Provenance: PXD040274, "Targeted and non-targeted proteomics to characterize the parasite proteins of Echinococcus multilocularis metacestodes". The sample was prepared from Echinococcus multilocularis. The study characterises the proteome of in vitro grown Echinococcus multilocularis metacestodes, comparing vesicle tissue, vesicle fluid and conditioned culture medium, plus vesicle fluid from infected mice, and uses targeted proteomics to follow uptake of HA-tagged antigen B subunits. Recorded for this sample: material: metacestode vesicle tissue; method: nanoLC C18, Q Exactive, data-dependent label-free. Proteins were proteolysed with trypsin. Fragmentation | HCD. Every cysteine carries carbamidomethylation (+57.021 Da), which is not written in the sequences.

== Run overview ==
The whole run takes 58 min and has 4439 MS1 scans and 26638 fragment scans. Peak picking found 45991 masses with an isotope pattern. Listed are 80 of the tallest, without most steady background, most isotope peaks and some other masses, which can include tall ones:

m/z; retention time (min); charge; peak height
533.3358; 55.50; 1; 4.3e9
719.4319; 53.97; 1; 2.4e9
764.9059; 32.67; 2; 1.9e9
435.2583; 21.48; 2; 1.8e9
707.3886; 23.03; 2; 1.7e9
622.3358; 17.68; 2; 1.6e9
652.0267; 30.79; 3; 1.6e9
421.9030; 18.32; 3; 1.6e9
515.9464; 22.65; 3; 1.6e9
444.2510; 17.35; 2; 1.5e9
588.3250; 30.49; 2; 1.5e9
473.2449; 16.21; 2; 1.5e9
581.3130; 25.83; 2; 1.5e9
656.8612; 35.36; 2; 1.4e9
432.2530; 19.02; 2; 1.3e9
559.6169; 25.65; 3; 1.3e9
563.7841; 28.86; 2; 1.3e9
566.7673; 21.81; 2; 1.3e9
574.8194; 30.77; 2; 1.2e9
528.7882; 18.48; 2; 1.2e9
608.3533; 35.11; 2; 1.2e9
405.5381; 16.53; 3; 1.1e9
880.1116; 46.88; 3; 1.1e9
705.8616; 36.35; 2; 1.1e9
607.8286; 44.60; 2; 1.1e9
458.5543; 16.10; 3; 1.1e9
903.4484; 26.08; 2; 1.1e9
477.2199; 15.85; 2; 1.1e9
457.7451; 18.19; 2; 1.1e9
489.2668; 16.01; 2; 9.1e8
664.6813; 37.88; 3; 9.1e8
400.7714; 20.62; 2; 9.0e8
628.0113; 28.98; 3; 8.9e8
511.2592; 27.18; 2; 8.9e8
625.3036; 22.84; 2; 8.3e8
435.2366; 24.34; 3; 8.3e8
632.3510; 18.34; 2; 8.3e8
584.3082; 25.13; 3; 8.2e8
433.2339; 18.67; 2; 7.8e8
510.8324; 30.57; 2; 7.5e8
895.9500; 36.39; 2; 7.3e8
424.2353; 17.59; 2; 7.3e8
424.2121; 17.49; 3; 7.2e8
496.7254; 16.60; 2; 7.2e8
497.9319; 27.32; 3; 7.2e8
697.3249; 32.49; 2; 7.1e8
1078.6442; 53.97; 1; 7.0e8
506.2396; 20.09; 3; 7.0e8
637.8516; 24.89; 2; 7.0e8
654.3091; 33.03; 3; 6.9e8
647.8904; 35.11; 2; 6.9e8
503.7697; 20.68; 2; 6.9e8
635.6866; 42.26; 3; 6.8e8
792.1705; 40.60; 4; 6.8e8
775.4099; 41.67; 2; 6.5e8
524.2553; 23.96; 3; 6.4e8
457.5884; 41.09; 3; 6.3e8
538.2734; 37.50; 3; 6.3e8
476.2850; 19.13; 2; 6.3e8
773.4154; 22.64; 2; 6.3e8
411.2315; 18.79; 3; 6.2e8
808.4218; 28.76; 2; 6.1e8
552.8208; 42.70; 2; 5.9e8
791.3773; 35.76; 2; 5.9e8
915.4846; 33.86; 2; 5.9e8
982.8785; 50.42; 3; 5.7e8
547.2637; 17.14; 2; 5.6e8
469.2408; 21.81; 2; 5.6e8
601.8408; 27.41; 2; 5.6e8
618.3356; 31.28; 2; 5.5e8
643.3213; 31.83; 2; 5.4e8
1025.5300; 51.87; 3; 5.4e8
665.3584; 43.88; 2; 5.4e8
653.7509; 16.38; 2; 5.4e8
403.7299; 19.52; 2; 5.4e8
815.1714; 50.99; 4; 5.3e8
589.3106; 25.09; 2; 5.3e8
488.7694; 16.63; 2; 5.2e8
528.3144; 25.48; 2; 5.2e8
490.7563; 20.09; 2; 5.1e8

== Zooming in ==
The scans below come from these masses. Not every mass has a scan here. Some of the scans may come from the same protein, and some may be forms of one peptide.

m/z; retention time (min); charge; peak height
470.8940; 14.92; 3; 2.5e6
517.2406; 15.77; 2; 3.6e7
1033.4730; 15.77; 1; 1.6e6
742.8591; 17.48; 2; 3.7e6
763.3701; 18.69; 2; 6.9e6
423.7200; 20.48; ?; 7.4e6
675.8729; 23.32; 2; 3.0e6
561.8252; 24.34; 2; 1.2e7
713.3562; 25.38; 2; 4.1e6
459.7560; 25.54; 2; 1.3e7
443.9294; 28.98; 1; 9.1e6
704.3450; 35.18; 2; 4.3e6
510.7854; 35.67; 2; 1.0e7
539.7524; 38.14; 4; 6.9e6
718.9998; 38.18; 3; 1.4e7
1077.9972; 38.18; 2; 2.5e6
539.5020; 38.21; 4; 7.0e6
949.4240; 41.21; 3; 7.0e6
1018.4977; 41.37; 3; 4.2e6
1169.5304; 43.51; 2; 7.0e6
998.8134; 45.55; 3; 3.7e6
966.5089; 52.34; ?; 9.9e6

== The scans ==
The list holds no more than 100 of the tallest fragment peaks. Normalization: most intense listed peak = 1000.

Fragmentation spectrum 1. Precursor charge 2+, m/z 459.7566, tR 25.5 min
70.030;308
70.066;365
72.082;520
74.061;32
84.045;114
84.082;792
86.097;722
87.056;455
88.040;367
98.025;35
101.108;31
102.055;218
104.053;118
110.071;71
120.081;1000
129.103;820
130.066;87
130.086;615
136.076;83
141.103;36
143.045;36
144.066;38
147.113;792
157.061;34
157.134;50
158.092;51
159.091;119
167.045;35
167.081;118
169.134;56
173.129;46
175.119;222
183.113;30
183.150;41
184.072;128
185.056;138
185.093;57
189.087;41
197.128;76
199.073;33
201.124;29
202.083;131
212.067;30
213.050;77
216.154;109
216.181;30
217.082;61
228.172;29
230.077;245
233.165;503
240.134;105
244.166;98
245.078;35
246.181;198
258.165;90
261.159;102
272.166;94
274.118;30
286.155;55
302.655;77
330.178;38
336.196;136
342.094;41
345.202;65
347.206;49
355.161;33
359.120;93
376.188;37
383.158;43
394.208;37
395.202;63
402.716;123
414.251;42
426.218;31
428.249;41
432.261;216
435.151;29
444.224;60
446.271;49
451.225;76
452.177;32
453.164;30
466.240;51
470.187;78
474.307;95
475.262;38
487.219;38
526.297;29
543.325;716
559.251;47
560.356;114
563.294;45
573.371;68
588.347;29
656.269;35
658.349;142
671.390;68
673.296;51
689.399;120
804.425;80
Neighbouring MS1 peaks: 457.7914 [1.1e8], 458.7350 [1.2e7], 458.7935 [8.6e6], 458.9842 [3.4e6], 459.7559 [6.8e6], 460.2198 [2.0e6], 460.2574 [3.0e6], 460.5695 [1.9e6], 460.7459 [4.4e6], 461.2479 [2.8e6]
Fragment annotation: {"175.119": "y1 +R", "347.206": "y3 +TA", "446.271": "y4 +V", "543.325": "y5 +P", "272.166": "y5^2+", "658.349": "y6 +D", "261.159": "b2 +FL", "376.188": "b3 +D", "158.092": "y1-NH3", "330.178": "y3-NH3", "526.297": "y5-NH3", "233.165": "a2", "70.066": "Imm-P", "72.082": "Imm-V", "74.061": "Imm-T", "86.097": "Imm-L/I", "88.040": "Imm-D", "120.081": "Imm-F"}
Possible identities:
- FLDPVTAR - 99%
Protein: Retinaldehyde binding protein (EmuJ_001146700, A0A068YGH9)

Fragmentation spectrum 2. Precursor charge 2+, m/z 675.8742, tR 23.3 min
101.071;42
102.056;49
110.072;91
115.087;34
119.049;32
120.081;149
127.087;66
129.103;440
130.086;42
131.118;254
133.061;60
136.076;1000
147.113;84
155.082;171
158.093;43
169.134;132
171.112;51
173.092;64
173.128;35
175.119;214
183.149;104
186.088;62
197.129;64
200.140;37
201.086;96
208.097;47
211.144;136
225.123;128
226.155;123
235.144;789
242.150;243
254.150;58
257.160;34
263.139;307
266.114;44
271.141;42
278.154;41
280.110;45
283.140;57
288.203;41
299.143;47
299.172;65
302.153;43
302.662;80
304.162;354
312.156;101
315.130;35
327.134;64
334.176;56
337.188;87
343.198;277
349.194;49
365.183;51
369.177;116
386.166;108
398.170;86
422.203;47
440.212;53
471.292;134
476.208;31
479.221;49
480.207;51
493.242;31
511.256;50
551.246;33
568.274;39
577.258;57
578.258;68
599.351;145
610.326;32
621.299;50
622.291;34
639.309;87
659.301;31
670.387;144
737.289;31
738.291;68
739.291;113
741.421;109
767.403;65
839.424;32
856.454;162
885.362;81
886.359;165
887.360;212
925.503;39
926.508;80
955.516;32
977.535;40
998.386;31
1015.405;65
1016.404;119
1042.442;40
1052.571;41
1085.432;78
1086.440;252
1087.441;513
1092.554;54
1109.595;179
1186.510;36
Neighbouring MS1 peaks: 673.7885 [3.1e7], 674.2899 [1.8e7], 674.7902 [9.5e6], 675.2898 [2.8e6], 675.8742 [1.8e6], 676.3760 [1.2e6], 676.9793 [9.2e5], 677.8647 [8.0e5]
Fragment annotation: {"133.061": "y1 +N", "343.198": "y3 +PL", "471.292": "y4 +K", "599.351": "y6 +GA", "670.387": "y7 +A", "741.421": "y8 +A", "856.454": "y9 +D", "955.516": "y10 +V", "1052.571": "y11 +P", "1109.595": "y12 +G", "242.150": "b2 +IQ", "299.172": "b3 +G", "839.424": "y9-NH3", "225.123": "b2-NH3", "101.071": "Imm-Q"}
Possible identities:
- IQGPVDAAGAKPLN - 99%
Protein: Filamin (EmuJ_000716400, A0A068YBP2)

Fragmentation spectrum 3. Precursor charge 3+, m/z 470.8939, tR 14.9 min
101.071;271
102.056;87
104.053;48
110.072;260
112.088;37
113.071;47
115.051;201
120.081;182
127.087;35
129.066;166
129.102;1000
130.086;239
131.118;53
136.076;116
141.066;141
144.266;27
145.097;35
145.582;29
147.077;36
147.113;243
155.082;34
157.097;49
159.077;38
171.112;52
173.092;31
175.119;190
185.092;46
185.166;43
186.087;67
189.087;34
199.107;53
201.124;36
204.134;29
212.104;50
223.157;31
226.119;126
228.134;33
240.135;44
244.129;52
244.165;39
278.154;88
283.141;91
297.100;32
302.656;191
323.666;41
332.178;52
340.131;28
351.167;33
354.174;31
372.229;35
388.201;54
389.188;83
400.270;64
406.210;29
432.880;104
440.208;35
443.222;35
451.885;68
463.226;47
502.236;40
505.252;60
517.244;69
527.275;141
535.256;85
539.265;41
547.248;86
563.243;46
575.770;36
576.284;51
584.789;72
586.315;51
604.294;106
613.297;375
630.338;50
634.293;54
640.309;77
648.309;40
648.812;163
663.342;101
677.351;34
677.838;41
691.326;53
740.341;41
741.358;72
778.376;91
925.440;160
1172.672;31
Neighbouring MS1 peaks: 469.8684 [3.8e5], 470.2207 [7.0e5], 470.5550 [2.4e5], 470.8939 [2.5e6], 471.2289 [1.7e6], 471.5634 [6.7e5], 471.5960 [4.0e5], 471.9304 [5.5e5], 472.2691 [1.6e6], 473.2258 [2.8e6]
Fragment annotation: {"147.113": "y1 +K", "278.154": "y2 +M", "406.210": "y3 +Q", "535.256": "y4 +E", "663.342": "y5 +K", "332.178": "y5^2+", "778.376": "y6 +D", "925.440": "y7 +F", "463.226": "y7^2+", "527.275": "y8^2+ +K", "584.789": "y9^2+ +D", "613.297": "y10^2+ +G", "648.812": "y11^2+ +A", "432.880": "y11^3+", "451.885": "y12^3+ +G", "115.051": "b2 +GG", "186.087": "b3 +A", "129.102": "y1-H2O", "130.086": "y1-NH3", "388.201": "y3-H2O", "389.188": "y3-NH3", "517.244": "y4-H2O", "323.666": "y5-NH3^2+", "604.294": "y10-H2O^2+", "640.309": "y11-NH3^2+", "340.131": "b5-H2O", "101.071": "Imm-Q", "102.056": "Imm-E", "104.053": "Imm-M", "120.081": "Imm-F"}
Possible identities:
- GGAGDKFDKEQMK - 99%
Protein: Retinaldehyde binding protein (EmuJ_001146700, A0A068YGH9)

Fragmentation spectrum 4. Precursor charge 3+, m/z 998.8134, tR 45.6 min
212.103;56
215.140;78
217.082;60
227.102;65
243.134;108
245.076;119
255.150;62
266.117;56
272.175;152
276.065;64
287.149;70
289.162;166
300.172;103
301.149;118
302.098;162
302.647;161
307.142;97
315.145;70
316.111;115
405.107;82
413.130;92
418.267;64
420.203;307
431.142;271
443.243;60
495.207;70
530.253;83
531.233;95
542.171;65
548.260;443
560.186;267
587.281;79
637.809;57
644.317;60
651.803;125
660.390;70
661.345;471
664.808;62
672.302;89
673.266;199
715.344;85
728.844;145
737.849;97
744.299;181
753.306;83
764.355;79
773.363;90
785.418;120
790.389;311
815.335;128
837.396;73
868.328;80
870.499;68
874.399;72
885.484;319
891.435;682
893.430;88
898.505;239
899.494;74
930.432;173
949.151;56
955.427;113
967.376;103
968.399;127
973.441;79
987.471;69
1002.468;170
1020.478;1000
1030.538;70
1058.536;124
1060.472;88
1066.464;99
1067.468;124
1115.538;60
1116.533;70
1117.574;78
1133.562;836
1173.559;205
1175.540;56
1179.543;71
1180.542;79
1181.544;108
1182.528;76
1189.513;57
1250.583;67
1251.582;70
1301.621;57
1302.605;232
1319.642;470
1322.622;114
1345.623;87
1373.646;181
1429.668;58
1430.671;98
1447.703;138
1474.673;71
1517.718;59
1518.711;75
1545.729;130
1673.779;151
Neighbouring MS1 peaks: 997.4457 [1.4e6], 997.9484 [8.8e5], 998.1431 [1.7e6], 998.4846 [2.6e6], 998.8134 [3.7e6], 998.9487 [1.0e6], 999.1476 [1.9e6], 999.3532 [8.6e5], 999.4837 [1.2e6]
Fragment annotation: {"289.162": "y2 +NR", "420.203": "y3 +M", "548.260": "y4 +Q", "661.345": "y5 +I", "790.389": "y6 +E", "891.435": "y7 +T", "1020.478": "y8 +E", "1133.562": "y9 +L", "1319.642": "y10 +W", "1447.703": "y11 +Q", "785.418": "b7", "898.505": "b8 +L", "1058.536": "b9 +C", "1173.559": "b10 +D", "587.281": "b10^2+", "1302.605": "b11 +E", "651.803": "b11^2+", "1373.646": "b12 +A", "1474.673": "b13 +T", "737.849": "b13^2+", "1545.729": "b14 +A", "773.363": "b14^2+", "1673.779": "b15 +Q", "837.396": "b15^2+", "930.432": "b16^2+ +W", "530.253": "y4-H2O", "531.233": "y4-NH3", "266.117": "y4-NH3^2+", "644.317": "y5-NH3", "874.399": "y7-NH3", "1002.468": "y8-H2O", "1116.533": "y9-NH3", "1301.621": "y10-H2O", "1430.671": "y11-NH3", "715.344": "y11-H2O^2+", "728.844": "b13-H2O^2+", "764.355": "b14-H2O^2+", "1030.538": "a9", "1517.718": "a14", "215.140": "internal-EL-CO", "217.082": "internal-SE", "243.134": "internal-EL", "245.076": "internal-DE", "272.175": "internal-WL-CO", "276.065": "internal-CD", "287.149": "internal-QW-CO", "300.172": "internal-WL", "301.149": "internal-TAQ", "315.145": "internal-QW", "316.111": "internal-DEA", "405.107": "internal-CDE", "1518.711": "a14 isotope"}
Possible identities:
- LSEGLRELCDEATAQWLETEIQMNR picked at isotope +2 - 99%
Protein: Retinaldehyde binding protein (EmuJ_001146700, A0A068YGH9)

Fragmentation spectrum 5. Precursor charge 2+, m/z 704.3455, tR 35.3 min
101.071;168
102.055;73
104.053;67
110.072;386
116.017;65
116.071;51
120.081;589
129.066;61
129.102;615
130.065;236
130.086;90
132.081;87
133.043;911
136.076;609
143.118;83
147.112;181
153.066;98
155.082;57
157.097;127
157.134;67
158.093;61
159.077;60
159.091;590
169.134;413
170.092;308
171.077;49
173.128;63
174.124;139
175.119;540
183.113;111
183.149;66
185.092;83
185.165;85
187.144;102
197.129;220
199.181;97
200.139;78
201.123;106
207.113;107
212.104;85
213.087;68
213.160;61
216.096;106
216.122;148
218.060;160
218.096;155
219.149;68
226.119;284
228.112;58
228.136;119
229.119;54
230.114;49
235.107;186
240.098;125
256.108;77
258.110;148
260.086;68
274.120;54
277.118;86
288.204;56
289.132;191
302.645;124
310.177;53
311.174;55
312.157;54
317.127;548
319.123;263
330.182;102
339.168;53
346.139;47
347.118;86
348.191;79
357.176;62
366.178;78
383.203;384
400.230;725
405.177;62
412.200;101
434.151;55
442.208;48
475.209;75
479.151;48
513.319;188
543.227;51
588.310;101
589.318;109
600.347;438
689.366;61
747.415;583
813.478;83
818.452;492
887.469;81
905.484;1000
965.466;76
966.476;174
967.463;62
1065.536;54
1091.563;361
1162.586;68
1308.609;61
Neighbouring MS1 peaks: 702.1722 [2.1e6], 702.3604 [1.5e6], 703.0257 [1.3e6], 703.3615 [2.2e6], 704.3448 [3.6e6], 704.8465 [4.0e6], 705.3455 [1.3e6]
Fragment annotation: {"175.119": "y1 +R", "400.230": "y3 +PQ", "513.319": "y4 +L", "600.347": "y5 +S", "747.415": "y6 +F", "818.452": "y7 +A", "905.484": "y8 +S", "1091.563": "y9 +W", "1308.609": "y11 +GC", "157.097": "b2 +VG", "317.127": "b3 +C", "158.093": "y1-NH3", "383.203": "y3-NH3", "887.469": "y8-H2O", "129.102": "a2", "289.132": "a3", "159.077": "internal-SA", "173.128": "internal-SL-CO", "183.113": "internal-SL-H2O", "201.123": "internal-SL", "207.113": "internal-FS-CO", "218.060": "internal-GC", "226.119": "internal-PQ", "235.107": "internal-FS", "256.108": "internal-WS-H2O", "274.120": "internal-WS", "319.123": "internal-CW-CO", "330.182": "internal-FSL-H2O", "347.118": "internal-CW", "348.191": "internal-FSL", "434.151": "internal-CWS", "101.071": "Imm-Q", "120.081": "Imm-F", "133.043": "Imm-C(cam)", "159.091": "Imm-W"}
Possible identities:
- VGCWSAFSLPQR - 99%
Protein: Prenylcysteine oxidase (EmuJ_000242100, A0A087W1Y7)
Likely also present: NMPVFETPTGWK (2+), giving y1 147.112, b4 442.208, y5 588.310, y6 689.366, y8 965.466

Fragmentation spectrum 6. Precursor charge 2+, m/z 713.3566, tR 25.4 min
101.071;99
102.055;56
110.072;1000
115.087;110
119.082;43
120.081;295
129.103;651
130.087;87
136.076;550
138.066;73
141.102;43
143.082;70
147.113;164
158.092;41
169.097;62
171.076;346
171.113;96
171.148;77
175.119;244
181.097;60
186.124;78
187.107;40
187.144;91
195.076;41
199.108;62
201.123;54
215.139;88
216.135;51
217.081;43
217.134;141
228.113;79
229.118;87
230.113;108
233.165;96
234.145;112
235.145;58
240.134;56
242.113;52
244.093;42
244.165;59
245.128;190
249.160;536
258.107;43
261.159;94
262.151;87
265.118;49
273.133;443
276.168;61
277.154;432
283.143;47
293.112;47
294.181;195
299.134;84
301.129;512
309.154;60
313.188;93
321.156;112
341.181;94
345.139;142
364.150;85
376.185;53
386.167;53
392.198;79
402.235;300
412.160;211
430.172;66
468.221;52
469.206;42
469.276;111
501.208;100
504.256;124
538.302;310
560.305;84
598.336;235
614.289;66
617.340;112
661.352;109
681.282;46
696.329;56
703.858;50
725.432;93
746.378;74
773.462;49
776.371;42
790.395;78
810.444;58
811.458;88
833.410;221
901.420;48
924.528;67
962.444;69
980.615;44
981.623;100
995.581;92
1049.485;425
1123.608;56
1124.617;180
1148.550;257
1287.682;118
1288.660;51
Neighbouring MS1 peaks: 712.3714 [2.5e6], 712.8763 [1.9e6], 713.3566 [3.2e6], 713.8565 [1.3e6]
Fragment annotation: {"175.119": "y1 +R", "262.151": "y2 +S", "504.256": "y5 +GNA", "617.340": "y6 +L", "746.378": "y7 +E", "833.410": "y8 +S", "962.444": "y9 +E", "1049.485": "y10 +S", "1148.550": "y11 +V", "277.154": "b2 +IY", "158.092": "y1-NH3", "249.160": "a2", "102.055": "Imm-E", "136.076": "Imm-Y"}
Possible identities:
- IYVSESELGNASR picked at isotope +1 - 99%
Protein: Filamin (EmuJ_000716400, A0A068YBP2)

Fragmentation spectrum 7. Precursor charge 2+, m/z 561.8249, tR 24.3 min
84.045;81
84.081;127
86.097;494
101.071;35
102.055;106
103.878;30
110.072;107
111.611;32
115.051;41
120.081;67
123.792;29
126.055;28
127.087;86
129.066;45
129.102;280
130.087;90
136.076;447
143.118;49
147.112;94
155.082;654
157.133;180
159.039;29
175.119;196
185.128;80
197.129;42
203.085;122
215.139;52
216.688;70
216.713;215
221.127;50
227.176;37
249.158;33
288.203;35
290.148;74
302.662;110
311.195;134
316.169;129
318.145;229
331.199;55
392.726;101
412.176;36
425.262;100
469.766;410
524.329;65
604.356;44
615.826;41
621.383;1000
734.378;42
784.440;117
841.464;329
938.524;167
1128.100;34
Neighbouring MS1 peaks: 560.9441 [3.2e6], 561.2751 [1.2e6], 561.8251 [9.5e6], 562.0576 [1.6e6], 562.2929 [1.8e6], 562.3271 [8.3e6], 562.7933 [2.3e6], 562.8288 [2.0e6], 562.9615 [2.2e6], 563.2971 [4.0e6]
Fragment annotation: {"175.119": "y1 +R", "288.203": "y2 +L", "425.262": "y3 +H", "524.329": "y4 +V", "621.383": "y5 +P", "311.195": "y5^2+", "784.440": "y6 +Y", "392.726": "y6^2+", "841.464": "y7 +G", "938.524": "y8 +P", "469.766": "y8^2+", "185.128": "b2 +LA", "604.356": "y5-NH3", "157.133": "a2", "127.087": "internal-PG-CO", "155.082": "internal-PG", "197.129": "internal-PV", "318.145": "internal-PGY", "86.097": "Imm-L/I", "110.072": "Imm-H", "136.076": "Imm-Y"}
Possible identities:
- LAPGYPVHLR - 99%
Protein: Retinaldehyde binding protein (EmuJ_001146700, A0A068YGH9)

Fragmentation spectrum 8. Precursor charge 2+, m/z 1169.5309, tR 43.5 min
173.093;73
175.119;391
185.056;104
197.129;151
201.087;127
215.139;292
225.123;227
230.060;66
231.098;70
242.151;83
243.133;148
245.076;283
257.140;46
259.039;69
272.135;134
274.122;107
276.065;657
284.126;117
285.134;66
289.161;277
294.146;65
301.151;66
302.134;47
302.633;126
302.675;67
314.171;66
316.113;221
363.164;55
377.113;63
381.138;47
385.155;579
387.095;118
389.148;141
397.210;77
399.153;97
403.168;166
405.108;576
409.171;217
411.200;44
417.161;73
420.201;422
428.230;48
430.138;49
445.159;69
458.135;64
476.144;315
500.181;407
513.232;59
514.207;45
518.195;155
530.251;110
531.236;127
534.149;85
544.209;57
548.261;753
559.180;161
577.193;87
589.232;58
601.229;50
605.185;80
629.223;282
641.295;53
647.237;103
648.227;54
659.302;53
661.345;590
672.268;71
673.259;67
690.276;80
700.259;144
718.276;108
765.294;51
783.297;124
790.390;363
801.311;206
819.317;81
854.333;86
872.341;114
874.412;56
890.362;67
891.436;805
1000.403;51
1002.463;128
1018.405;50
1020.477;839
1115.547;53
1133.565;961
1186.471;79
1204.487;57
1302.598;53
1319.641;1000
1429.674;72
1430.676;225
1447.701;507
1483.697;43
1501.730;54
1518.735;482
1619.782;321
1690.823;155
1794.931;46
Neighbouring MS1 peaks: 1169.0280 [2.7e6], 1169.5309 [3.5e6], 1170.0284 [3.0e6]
Fragment annotation: {"175.119": "y1 +R", "289.161": "y2 +N", "420.201": "y3 +M", "548.261": "y4 +Q", "661.345": "y5 +I", "790.390": "y6 +E", "891.436": "y7 +T", "1020.477": "y8 +E", "1133.565": "y9 +L", "1319.641": "y10 +W", "1447.701": "y11 +Q", "1518.735": "y12 +A", "1619.782": "y13 +T", "1690.823": "y14 +A", "243.133": "b2 +EL", "403.168": "b3 +C", "518.195": "b4 +D", "647.237": "b5 +E", "718.276": "b6 +A", "819.317": "b7 +T", "890.362": "b8 +A", "1018.405": "b9 +Q", "1204.487": "b10 +W", "272.135": "y2-NH3", "530.251": "y4-H2O", "531.236": "y4-NH3", "874.412": "y7-NH3", "1002.463": "y8-H2O", "1115.547": "y9-H2O", "1302.598": "y10-NH3", "1429.674": "y11-H2O", "1430.676": "y11-NH3", "1501.730": "y12-NH3", "225.123": "b2-H2O", "385.155": "b3-H2O", "500.181": "b4-H2O", "629.223": "b5-H2O", "700.259": "b6-H2O", "801.311": "b7-H2O", "872.341": "b8-H2O", "1000.403": "b9-H2O", "1186.471": "b10-H2O", "215.139": "a2", "690.276": "a6", "173.093": "internal-AT", "201.087": "internal-EA", "231.098": "internal-ET", "242.151": "internal-IQ", "245.076": "internal-DE", "274.122": "internal-LC", "276.065": "internal-CD", "284.126": "internal-EAT-H2O", "301.151": "internal-TAQ", "302.134": "internal-EAT", "316.113": "internal-DEA", "387.095": "internal-CDE-H2O", "389.148": "internal-LCD", "405.108": "internal-CDE", "417.161": "internal-DEAT", "428.230": "internal-QWL", "476.144": "internal-CDEA"}
Possible identities:
- ELCDEATAQWLETEIQMNR picked at isotope +1 - 99%
Protein: Retinaldehyde binding protein (EmuJ_001146700, A0A068YGH9)

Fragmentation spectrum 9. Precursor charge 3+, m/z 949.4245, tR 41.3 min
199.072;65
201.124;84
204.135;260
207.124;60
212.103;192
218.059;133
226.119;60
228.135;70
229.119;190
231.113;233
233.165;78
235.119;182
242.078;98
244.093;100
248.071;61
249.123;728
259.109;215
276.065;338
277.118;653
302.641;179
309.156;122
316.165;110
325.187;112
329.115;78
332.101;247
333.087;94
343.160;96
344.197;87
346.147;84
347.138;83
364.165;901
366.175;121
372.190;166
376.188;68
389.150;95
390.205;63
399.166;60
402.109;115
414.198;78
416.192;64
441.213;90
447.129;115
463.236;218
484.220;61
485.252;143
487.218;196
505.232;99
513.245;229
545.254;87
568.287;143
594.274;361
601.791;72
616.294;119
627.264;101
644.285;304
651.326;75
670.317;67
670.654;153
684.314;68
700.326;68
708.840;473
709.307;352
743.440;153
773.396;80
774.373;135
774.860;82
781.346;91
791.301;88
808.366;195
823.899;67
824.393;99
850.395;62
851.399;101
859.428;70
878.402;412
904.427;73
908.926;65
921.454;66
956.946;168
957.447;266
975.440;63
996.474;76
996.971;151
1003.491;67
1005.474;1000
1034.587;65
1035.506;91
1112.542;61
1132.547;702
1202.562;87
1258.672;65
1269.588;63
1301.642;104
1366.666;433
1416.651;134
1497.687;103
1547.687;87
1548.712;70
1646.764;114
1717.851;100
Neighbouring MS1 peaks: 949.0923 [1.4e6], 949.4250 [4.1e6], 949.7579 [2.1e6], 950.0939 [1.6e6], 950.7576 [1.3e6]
Fragment annotation: {"204.135": "y2 +GK", "364.165": "y3 +C", "463.236": "y4 +V", "594.274": "y5 +M", "709.307": "y6 +D", "808.366": "y7 +V", "921.454": "y8 +I", "1035.506": "y9 +N", "1132.547": "y10 +P", "1269.588": "y11 +H", "1366.666": "y12 +P", "1497.687": "y13 +M", "851.399": "y15^2+ +GF", "956.946": "y17^2+ +PN", "1005.474": "y18^2+ +P", "277.118": "b2 +EF", "390.205": "b3 +I", "505.232": "b4 +D", "347.138": "y3-NH3", "346.147": "y6-H2O^2+", "904.427": "y8-NH3", "996.474": "y18-H2O^2+", "996.971": "y18-NH3^2+", "259.109": "b2-H2O", "372.190": "b3-H2O", "487.218": "b4-H2O", "249.123": "a2", "201.124": "internal-ID-CO", "207.124": "internal-PH-CO", "212.103": "internal-NP", "218.059": "internal-CG", "228.135": "internal-NI", "229.119": "internal-ID", "235.119": "internal-PH", "248.071": "internal-DC-CO", "276.065": "internal-DC", "309.156": "internal-NPP", "325.187": "internal-PNI", "332.101": "internal-CGN", "333.087": "internal-DCG", "366.175": "internal-GNPP", "376.188": "internal-FID", "389.150": "internal-IDC", "416.192": "internal-PNGF", "447.129": "internal-DCGN", "513.245": "internal-PPNGF", "644.285": "internal-PPNGFM", "957.447": "y17^2+ isotope"}
Possible identities:
- EFIDCGNPPNGFMPHPNIVDMVCGK picked at isotope +1 - 95%
Protein: Retinaldehyde binding protein (EmuJ_001146700, A0A068YGH9)

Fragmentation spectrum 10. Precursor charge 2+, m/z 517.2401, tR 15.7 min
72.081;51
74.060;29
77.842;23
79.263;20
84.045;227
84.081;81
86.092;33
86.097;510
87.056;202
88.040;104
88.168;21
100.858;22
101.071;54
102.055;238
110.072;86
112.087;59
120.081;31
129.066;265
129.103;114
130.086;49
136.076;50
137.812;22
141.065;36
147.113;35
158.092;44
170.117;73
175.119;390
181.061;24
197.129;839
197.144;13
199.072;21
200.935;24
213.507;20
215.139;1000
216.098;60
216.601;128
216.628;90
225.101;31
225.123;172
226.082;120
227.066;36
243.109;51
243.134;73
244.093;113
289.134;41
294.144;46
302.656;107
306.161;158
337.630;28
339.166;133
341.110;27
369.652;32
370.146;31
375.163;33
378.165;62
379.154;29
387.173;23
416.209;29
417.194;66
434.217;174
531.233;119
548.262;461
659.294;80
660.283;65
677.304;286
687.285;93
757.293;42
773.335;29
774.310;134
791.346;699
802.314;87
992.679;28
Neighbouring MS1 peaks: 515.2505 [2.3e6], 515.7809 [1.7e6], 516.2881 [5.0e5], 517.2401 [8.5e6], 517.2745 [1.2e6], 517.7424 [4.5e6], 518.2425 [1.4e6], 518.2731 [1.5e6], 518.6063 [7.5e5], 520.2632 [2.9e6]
Fragment annotation: {"175.119": "y1 +R", "306.161": "y2 +M", "434.217": "y3 +Q", "548.262": "y4 +N", "677.304": "y5 +E", "791.346": "y6 +N", "243.134": "b2 +EI", "158.092": "y1-NH3", "289.134": "y2-NH3", "416.209": "y3-H2O", "417.194": "y3-NH3", "531.233": "y4-NH3", "659.294": "y5-H2O", "660.283": "y5-NH3", "773.335": "y6-H2O", "387.173": "y6-H2O^2+", "225.123": "b2-H2O", "339.166": "b3-H2O", "102.055": "a1", "215.139": "a2", "216.098": "internal-NE-CO", "226.082": "internal-NE-H2O", "243.109": "internal-NQ", "244.093": "internal-NE", "84.045": "Imm-E-H2O", "86.097": "Imm-L/I", "87.056": "Imm-N", "101.071": "Imm-Q", "112.087": "Imm-R-NH3"}
Possible identities:
- EINENQMR - 99%
Protein: Retinaldehyde binding protein (EmuJ_001146700, A0A068YGH9)

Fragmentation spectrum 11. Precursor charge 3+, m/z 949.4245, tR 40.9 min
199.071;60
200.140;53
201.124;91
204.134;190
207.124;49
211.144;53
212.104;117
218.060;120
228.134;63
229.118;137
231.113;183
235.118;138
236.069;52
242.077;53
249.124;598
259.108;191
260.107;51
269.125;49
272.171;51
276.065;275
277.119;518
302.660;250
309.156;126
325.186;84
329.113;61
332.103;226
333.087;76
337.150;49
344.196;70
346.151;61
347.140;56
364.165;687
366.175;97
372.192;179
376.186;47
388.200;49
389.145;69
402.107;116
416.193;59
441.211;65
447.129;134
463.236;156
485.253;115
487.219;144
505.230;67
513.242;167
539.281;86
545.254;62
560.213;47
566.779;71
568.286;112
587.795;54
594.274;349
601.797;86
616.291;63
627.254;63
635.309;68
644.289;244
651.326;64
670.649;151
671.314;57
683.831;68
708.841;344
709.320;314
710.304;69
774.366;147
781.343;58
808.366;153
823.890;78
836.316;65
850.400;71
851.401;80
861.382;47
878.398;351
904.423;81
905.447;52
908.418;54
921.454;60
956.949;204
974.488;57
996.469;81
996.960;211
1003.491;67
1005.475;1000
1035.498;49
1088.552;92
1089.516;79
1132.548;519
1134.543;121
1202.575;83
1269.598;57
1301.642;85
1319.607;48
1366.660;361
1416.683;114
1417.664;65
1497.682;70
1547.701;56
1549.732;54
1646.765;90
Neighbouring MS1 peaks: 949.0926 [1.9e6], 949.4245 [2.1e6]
Fragment annotation: {"204.134": "y2 +GK", "364.165": "y3 +C", "463.236": "y4 +V", "594.274": "y5 +M", "808.366": "y7 +VD", "921.454": "y8 +I", "1035.498": "y9 +N", "1132.548": "y10 +P", "566.779": "y10^2+", "1269.598": "y11 +H", "635.309": "y11^2+", "1366.660": "y12 +P", "683.831": "y12^2+", "851.401": "y15^2+ +GFM", "908.418": "y16^2+ +N", "956.949": "y17^2+ +P", "1005.475": "y18^2+ +P", "277.119": "b2 +EF", "505.230": "b4 +ID", "347.140": "y3-NH3", "346.151": "y6-H2O^2+", "904.423": "y8-NH3", "996.469": "y18-H2O^2+", "996.960": "y18-NH3^2+", "259.108": "b2-H2O", "372.192": "b3-H2O", "487.219": "b4-H2O", "249.124": "a2", "200.140": "internal-NI-CO", "201.124": "internal-ID-CO", "207.124": "internal-PH-CO", "212.104": "internal-NP", "218.060": "internal-CG", "228.134": "internal-NI", "229.118": "internal-ID", "235.118": "internal-PH", "260.107": "internal-VC", "269.125": "internal-GNP", "276.065": "internal-DC", "309.156": "internal-NPP", "325.186": "internal-PNI", "332.103": "internal-CGN", "333.087": "internal-DCG", "366.175": "internal-GNPP", "376.186": "internal-FID", "416.193": "internal-PNGF", "447.129": "internal-DCGN", "539.281": "internal-PNIVD", "644.289": "internal-PPNGFM"}
Possible identities:
- EFIDCGNPPNGFMPHPNIVDMVCGK picked at isotope +1 - 98%
Protein: Retinaldehyde binding protein (EmuJ_001146700, A0A068YGH9)

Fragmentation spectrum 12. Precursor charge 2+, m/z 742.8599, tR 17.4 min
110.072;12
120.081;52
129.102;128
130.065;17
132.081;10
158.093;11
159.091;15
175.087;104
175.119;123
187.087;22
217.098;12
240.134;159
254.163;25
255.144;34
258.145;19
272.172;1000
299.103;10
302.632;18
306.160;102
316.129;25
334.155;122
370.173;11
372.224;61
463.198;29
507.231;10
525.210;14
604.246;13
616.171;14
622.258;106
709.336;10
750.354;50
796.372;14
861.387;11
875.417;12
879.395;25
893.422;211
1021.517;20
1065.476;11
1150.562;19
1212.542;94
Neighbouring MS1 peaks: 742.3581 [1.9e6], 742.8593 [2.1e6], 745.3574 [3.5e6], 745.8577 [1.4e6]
Fragment annotation: {"175.119": "y1 +R", "272.172": "y2 +P", "709.336": "y7", "796.372": "y8 +S", "893.422": "y9 +P", "1021.517": "y10 +K", "1150.562": "y11 +E", "334.155": "b2 +FW", "463.198": "b3 +E", "1212.542": "b11", "158.093": "y1-NH3", "254.163": "y2-H2O", "255.144": "y2-NH3", "370.173": "y3-NH3", "507.231": "y4-NH3", "875.417": "y9-H2O", "306.160": "a2", "240.134": "internal-EK-H2O", "258.145": "internal-EK", "316.129": "internal-WE", "110.072": "Imm-H", "120.081": "Imm-F", "159.091": "Imm-W"}
Possible identities:
- FWEKPSGGAHDPR picked at isotope +1 - 99%
Protein: Retinaldehyde binding protein (EmuJ_001146700, A0A068YGH9)

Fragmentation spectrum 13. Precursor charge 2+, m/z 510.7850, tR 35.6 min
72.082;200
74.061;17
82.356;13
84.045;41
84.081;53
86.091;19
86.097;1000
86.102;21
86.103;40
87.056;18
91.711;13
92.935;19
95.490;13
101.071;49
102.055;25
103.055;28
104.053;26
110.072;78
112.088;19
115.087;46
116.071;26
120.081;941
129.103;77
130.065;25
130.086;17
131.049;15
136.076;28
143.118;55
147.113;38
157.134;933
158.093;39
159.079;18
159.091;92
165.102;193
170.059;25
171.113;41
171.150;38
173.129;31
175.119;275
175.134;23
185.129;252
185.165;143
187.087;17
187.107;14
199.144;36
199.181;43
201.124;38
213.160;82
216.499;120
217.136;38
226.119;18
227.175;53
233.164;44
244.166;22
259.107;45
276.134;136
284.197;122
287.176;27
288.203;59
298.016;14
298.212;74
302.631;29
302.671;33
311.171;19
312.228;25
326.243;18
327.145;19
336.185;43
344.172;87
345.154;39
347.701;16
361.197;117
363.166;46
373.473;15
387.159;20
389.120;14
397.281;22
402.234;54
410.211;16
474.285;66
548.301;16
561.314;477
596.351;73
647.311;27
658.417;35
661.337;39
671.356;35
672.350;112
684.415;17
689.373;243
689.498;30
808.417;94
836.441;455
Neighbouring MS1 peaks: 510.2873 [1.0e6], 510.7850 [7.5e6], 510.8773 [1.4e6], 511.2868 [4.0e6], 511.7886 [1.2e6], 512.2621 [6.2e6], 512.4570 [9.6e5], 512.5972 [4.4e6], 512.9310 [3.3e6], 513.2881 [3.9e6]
Fragment annotation: {"175.119": "y1 +R", "361.197": "y2 +W", "474.285": "y3 +I", "561.314": "y4 +S", "689.373": "y5 +Q", "836.441": "y6 +F", "185.129": "b2 +AI", "158.093": "y1-NH3", "344.172": "y2-NH3", "671.356": "y5-H2O", "672.350": "y5-NH3", "336.185": "y5-H2O^2+", "410.211": "y6-NH3^2+", "157.134": "a2", "173.129": "internal-SI-CO", "201.124": "internal-SI", "276.134": "internal-FQ", "345.154": "internal-FQS-H2O", "363.166": "internal-FQS", "84.045": "Imm-Q-NH3", "86.097": "Imm-L/I", "101.071": "Imm-Q", "112.088": "Imm-R-NH3", "120.081": "Imm-F", "159.091": "Imm-W"}
Possible identities:
- AIFQSIWR - 99%
Protein: Retinaldehyde binding protein (EmuJ_001146700, A0A068YGH9)

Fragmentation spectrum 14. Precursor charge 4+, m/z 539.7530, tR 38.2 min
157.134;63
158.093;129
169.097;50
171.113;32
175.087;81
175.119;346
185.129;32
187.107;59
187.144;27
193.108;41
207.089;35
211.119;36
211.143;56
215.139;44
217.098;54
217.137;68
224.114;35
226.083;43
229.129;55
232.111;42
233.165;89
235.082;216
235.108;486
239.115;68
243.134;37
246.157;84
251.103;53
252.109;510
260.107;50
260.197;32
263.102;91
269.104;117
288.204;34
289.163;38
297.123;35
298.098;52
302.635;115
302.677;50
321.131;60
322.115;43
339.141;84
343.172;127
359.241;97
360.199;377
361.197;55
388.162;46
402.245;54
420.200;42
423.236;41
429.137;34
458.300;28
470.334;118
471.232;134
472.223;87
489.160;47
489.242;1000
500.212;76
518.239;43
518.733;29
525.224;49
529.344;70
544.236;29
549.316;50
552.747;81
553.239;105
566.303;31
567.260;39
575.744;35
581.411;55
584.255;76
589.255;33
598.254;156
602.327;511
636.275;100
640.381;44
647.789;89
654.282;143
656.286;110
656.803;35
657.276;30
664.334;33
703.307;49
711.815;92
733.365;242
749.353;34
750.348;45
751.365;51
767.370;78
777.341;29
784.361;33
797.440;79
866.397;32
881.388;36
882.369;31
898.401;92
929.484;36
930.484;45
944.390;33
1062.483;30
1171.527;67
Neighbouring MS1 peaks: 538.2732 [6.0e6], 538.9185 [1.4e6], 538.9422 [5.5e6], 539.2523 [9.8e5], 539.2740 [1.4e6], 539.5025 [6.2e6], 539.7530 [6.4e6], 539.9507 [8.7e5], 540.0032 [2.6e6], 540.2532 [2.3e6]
Fragment annotation: {"175.119": "y1 +R", "246.157": "y2 +A", "360.199": "y3 +N", "489.242": "y4 +E", "602.327": "y5 +L", "733.365": "y6 +M", "751.365": "y12^2+", "252.109": "b2 +NH", "339.141": "b3 +S", "553.239": "b5 +VD", "654.282": "b6 +T", "767.370": "b7 +I", "898.401": "b8 +M", "518.239": "b9^2+ +H", "598.254": "b10^2+ +C", "647.789": "b11^2+ +V", "711.815": "b12^2+ +Q", "777.341": "b13^2+ +M", "158.093": "y1-NH3", "229.129": "y2-NH3", "343.172": "y3-NH3", "471.232": "y4-H2O", "235.082": "b2-NH3", "321.131": "b3-H2O", "322.115": "b3-NH3", "420.200": "b4-H2O", "636.275": "b6-H2O", "749.353": "b7-H2O", "750.348": "b7-NH3", "881.388": "b8-NH3", "589.255": "b10-H2O^2+", "703.307": "b12-NH3^2+", "224.114": "a2", "169.097": "internal-SV-H2O", "187.107": "internal-SV", "187.144": "internal-TI-CO", "215.139": "internal-TI", "232.111": "internal-CV-CO", "243.134": "internal-LE", "260.107": "internal-CV", "298.098": "internal-HC", "429.137": "internal-MHC", "525.224": "internal-HCVQ"}
Possible identities:
- NHSVDTIMHCVQMLENAR picked at isotope +1 - 99%
Protein: Retinaldehyde binding protein (EmuJ_001146700, A0A068YGH9)

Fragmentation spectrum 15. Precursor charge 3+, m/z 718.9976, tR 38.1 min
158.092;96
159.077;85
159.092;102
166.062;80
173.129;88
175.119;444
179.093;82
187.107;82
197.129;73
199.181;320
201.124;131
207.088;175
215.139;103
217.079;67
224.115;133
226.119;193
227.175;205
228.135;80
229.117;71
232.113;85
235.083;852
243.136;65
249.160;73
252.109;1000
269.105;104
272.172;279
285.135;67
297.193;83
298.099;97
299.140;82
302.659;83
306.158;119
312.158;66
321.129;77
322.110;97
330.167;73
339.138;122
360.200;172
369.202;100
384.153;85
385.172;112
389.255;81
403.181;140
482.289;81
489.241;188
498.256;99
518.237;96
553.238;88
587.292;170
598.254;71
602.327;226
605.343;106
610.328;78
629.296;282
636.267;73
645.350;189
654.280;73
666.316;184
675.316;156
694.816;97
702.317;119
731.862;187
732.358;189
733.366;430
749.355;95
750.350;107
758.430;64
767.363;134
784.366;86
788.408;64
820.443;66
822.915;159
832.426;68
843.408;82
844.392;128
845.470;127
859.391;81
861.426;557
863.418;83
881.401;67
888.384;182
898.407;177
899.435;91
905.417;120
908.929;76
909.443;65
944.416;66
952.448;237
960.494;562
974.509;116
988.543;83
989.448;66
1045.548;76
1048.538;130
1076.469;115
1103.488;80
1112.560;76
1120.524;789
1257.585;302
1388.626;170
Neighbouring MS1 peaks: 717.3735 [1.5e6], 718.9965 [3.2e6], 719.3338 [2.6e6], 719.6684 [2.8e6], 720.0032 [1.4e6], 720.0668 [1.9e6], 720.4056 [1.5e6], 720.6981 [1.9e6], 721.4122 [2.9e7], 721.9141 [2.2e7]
Fragment annotation: {"175.119": "y1 +R", "360.200": "y3 +NA", "489.241": "y4 +E", "602.327": "y5 +L", "733.366": "y6 +M", "861.426": "y7 +Q", "960.494": "y8 +V", "1120.524": "y9 +C", "1257.585": "y10 +H", "629.296": "y10^2+", "1388.626": "y11 +M", "694.816": "y11^2+", "859.391": "y14^2+ +DTI", "908.929": "y15^2+ +V", "952.448": "y16^2+ +S", "252.109": "b2 +NH", "339.138": "b3 +S", "553.238": "b5 +VD", "654.280": "b6 +T", "767.363": "b7 +I", "898.407": "b8 +M", "518.237": "b9^2+ +H", "598.254": "b10^2+ +C", "158.092": "y1-NH3", "843.408": "y7-H2O", "844.392": "y7-NH3", "235.083": "b2-NH3", "321.129": "b3-H2O", "749.355": "b7-H2O", "224.115": "a2", "187.107": "internal-SV", "197.129": "internal-TI-H2O", "215.139": "internal-TI", "228.135": "internal-VQ", "243.136": "internal-LE", "269.105": "internal-MH", "298.099": "internal-HC", "312.158": "internal-DTI-H2O", "330.167": "internal-DTI", "403.181": "internal-SVDT"}
Possible identities:
- NHSVDTIMHCVQMLENAR - 99%
Protein: Retinaldehyde binding protein (EmuJ_001146700, A0A068YGH9)

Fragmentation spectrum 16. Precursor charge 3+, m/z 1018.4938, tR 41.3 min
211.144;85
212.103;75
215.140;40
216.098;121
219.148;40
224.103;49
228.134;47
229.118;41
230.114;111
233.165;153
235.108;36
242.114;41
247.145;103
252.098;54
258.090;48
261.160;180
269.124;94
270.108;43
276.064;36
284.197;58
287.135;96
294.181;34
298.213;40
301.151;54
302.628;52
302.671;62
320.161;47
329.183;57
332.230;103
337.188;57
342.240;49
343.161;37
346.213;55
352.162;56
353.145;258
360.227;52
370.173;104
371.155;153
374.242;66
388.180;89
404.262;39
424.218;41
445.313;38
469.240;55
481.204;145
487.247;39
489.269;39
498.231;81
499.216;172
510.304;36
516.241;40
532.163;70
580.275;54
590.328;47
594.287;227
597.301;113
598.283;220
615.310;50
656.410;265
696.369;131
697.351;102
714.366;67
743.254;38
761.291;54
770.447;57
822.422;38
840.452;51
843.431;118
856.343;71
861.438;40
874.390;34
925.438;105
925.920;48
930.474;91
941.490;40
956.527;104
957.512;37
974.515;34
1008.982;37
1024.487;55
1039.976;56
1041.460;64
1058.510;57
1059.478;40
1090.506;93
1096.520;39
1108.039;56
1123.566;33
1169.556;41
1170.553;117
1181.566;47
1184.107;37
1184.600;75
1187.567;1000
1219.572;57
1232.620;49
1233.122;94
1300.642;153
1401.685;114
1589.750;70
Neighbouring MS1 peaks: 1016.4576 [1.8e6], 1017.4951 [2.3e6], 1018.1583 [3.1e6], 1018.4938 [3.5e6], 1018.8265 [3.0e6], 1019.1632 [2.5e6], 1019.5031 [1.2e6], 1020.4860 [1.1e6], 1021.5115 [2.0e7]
Fragment annotation: {"332.230": "y3 +GKK", "445.313": "y4 +L", "656.410": "y6 +PN", "770.447": "y7 +N", "930.474": "y8 +C", "1090.506": "y9 +C", "1187.567": "y10 +P", "594.287": "y10^2+", "1300.642": "y11 +L", "1401.685": "y12 +T", "1589.750": "y14 +GM", "925.920": "y16^2+ +CT", "1039.976": "y18^2+ +ID", "1096.520": "y19^2+ +I", "1219.572": "y21^2+ +VF", "216.098": "b2 +QS", "287.135": "b3 +A", "388.180": "b4 +T", "516.241": "b5 +Q", "615.310": "b6 +V", "714.366": "b7 +V", "861.438": "b8 +F", "974.515": "b9 +I", "1170.553": "y10-NH3", "269.124": "b3-H2O", "270.108": "b3-NH3", "370.173": "b4-H2O", "371.155": "b4-NH3", "498.231": "b5-H2O", "499.216": "b5-NH3", "597.301": "b6-H2O", "598.283": "b6-NH3", "696.369": "b7-H2O", "697.351": "b7-NH3", "843.431": "b8-H2O", "956.527": "b9-H2O", "957.512": "b9-NH3", "211.144": "internal-LP", "212.103": "internal-NP", "215.140": "internal-TL", "219.148": "internal-VF-CO", "228.134": "internal-QV", "229.118": "internal-ID", "230.114": "internal-TQ", "233.165": "internal-FI-CO", "247.145": "internal-VF", "258.090": "internal-PC", "261.160": "internal-FI", "276.064": "internal-DC", "301.151": "internal-ATQ", "329.183": "internal-TQV", "346.213": "internal-VVF", "360.227": "internal-VFI", "374.242": "internal-FII", "489.269": "internal-FIID", "510.304": "internal-PNLGK", "532.163": "internal-PCCN", "743.254": "internal-PCCNPN"}
Possible identities:
- QSATQVVFIIDCTGMTLPCCNPNLGKK picked at isotope +1 - 99%
Protein: Retinaldehyde binding protein (EmuJ_001146700, A0A068YGH9)

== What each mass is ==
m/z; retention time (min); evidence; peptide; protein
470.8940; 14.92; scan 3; GGAGDKFDKEQMK; Retinaldehyde binding protein (A0A068YGH9)
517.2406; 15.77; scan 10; EINENQMR; Retinaldehyde binding protein (A0A068YGH9)
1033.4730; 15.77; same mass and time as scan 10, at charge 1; EINENQMR; Retinaldehyde binding protein (A0A068YGH9)
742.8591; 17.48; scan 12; FWEKPSGGAHDPR picked at isotope +1; Retinaldehyde binding protein (A0A068YGH9)
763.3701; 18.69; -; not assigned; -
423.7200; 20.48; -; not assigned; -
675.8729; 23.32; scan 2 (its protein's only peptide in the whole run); IQGPVDAAGAKPLN; Filamin (A0A068YBP2) (rests on one peptide)
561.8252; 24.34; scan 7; LAPGYPVHLR; Retinaldehyde binding protein (A0A068YGH9)
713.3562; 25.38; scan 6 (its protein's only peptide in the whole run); IYVSESELGNASR picked at isotope +1; Filamin (A0A068YBP2) (rests on one peptide)
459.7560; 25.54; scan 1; FLDPVTAR; Retinaldehyde binding protein (A0A068YGH9)
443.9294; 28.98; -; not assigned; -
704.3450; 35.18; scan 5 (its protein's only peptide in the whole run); VGCWSAFSLPQR; Prenylcysteine oxidase (A0A087W1Y7) (rests on one peptide)
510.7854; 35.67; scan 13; AIFQSIWR; Retinaldehyde binding protein (A0A068YGH9)
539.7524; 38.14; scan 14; NHSVDTIMHCVQMLENAR picked at isotope +1; Retinaldehyde binding protein (A0A068YGH9)
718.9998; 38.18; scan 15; NHSVDTIMHCVQMLENAR; Retinaldehyde binding protein (A0A068YGH9)
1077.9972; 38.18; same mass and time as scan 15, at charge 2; NHSVDTIMHCVQMLENAR; Retinaldehyde binding protein (A0A068YGH9)
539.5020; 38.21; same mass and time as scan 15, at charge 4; NHSVDTIMHCVQMLENAR; Retinaldehyde binding protein (A0A068YGH9)
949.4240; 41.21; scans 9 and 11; EFIDCGNPPNGFMPHPNIVDMVCGK picked at isotope +1; Retinaldehyde binding protein (A0A068YGH9)
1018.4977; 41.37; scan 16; QSATQVVFIIDCTGMTLPCCNPNLGKK picked at isotope +1; Retinaldehyde binding protein (A0A068YGH9)
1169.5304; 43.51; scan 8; ELCDEATAQWLETEIQMNR picked at isotope +1; Retinaldehyde binding protein (A0A068YGH9)
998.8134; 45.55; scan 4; LSEGLRELCDEATAQWLETEIQMNR picked at isotope +2; Retinaldehyde binding protein (A0A068YGH9)
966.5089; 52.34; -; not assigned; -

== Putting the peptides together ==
- Scans 1, 3, 4, 7, 8, 9, 10, 11, 12, 13, 14, 15 and 16: 11 peptides of Retinaldehyde binding protein (EmuJ_001146700, A0A068YGH9). These scans cover residues 124-141, 146-172, 195-202, 207-214, 238-283, 291-325 and 327-339 of its 355 residues.
- Scans 2 and 6: 2 peptides of Filamin (EmuJ_000716400, A0A068YBP2). These scans cover residues 550-563 and 1962-1974 of its 2571 residues.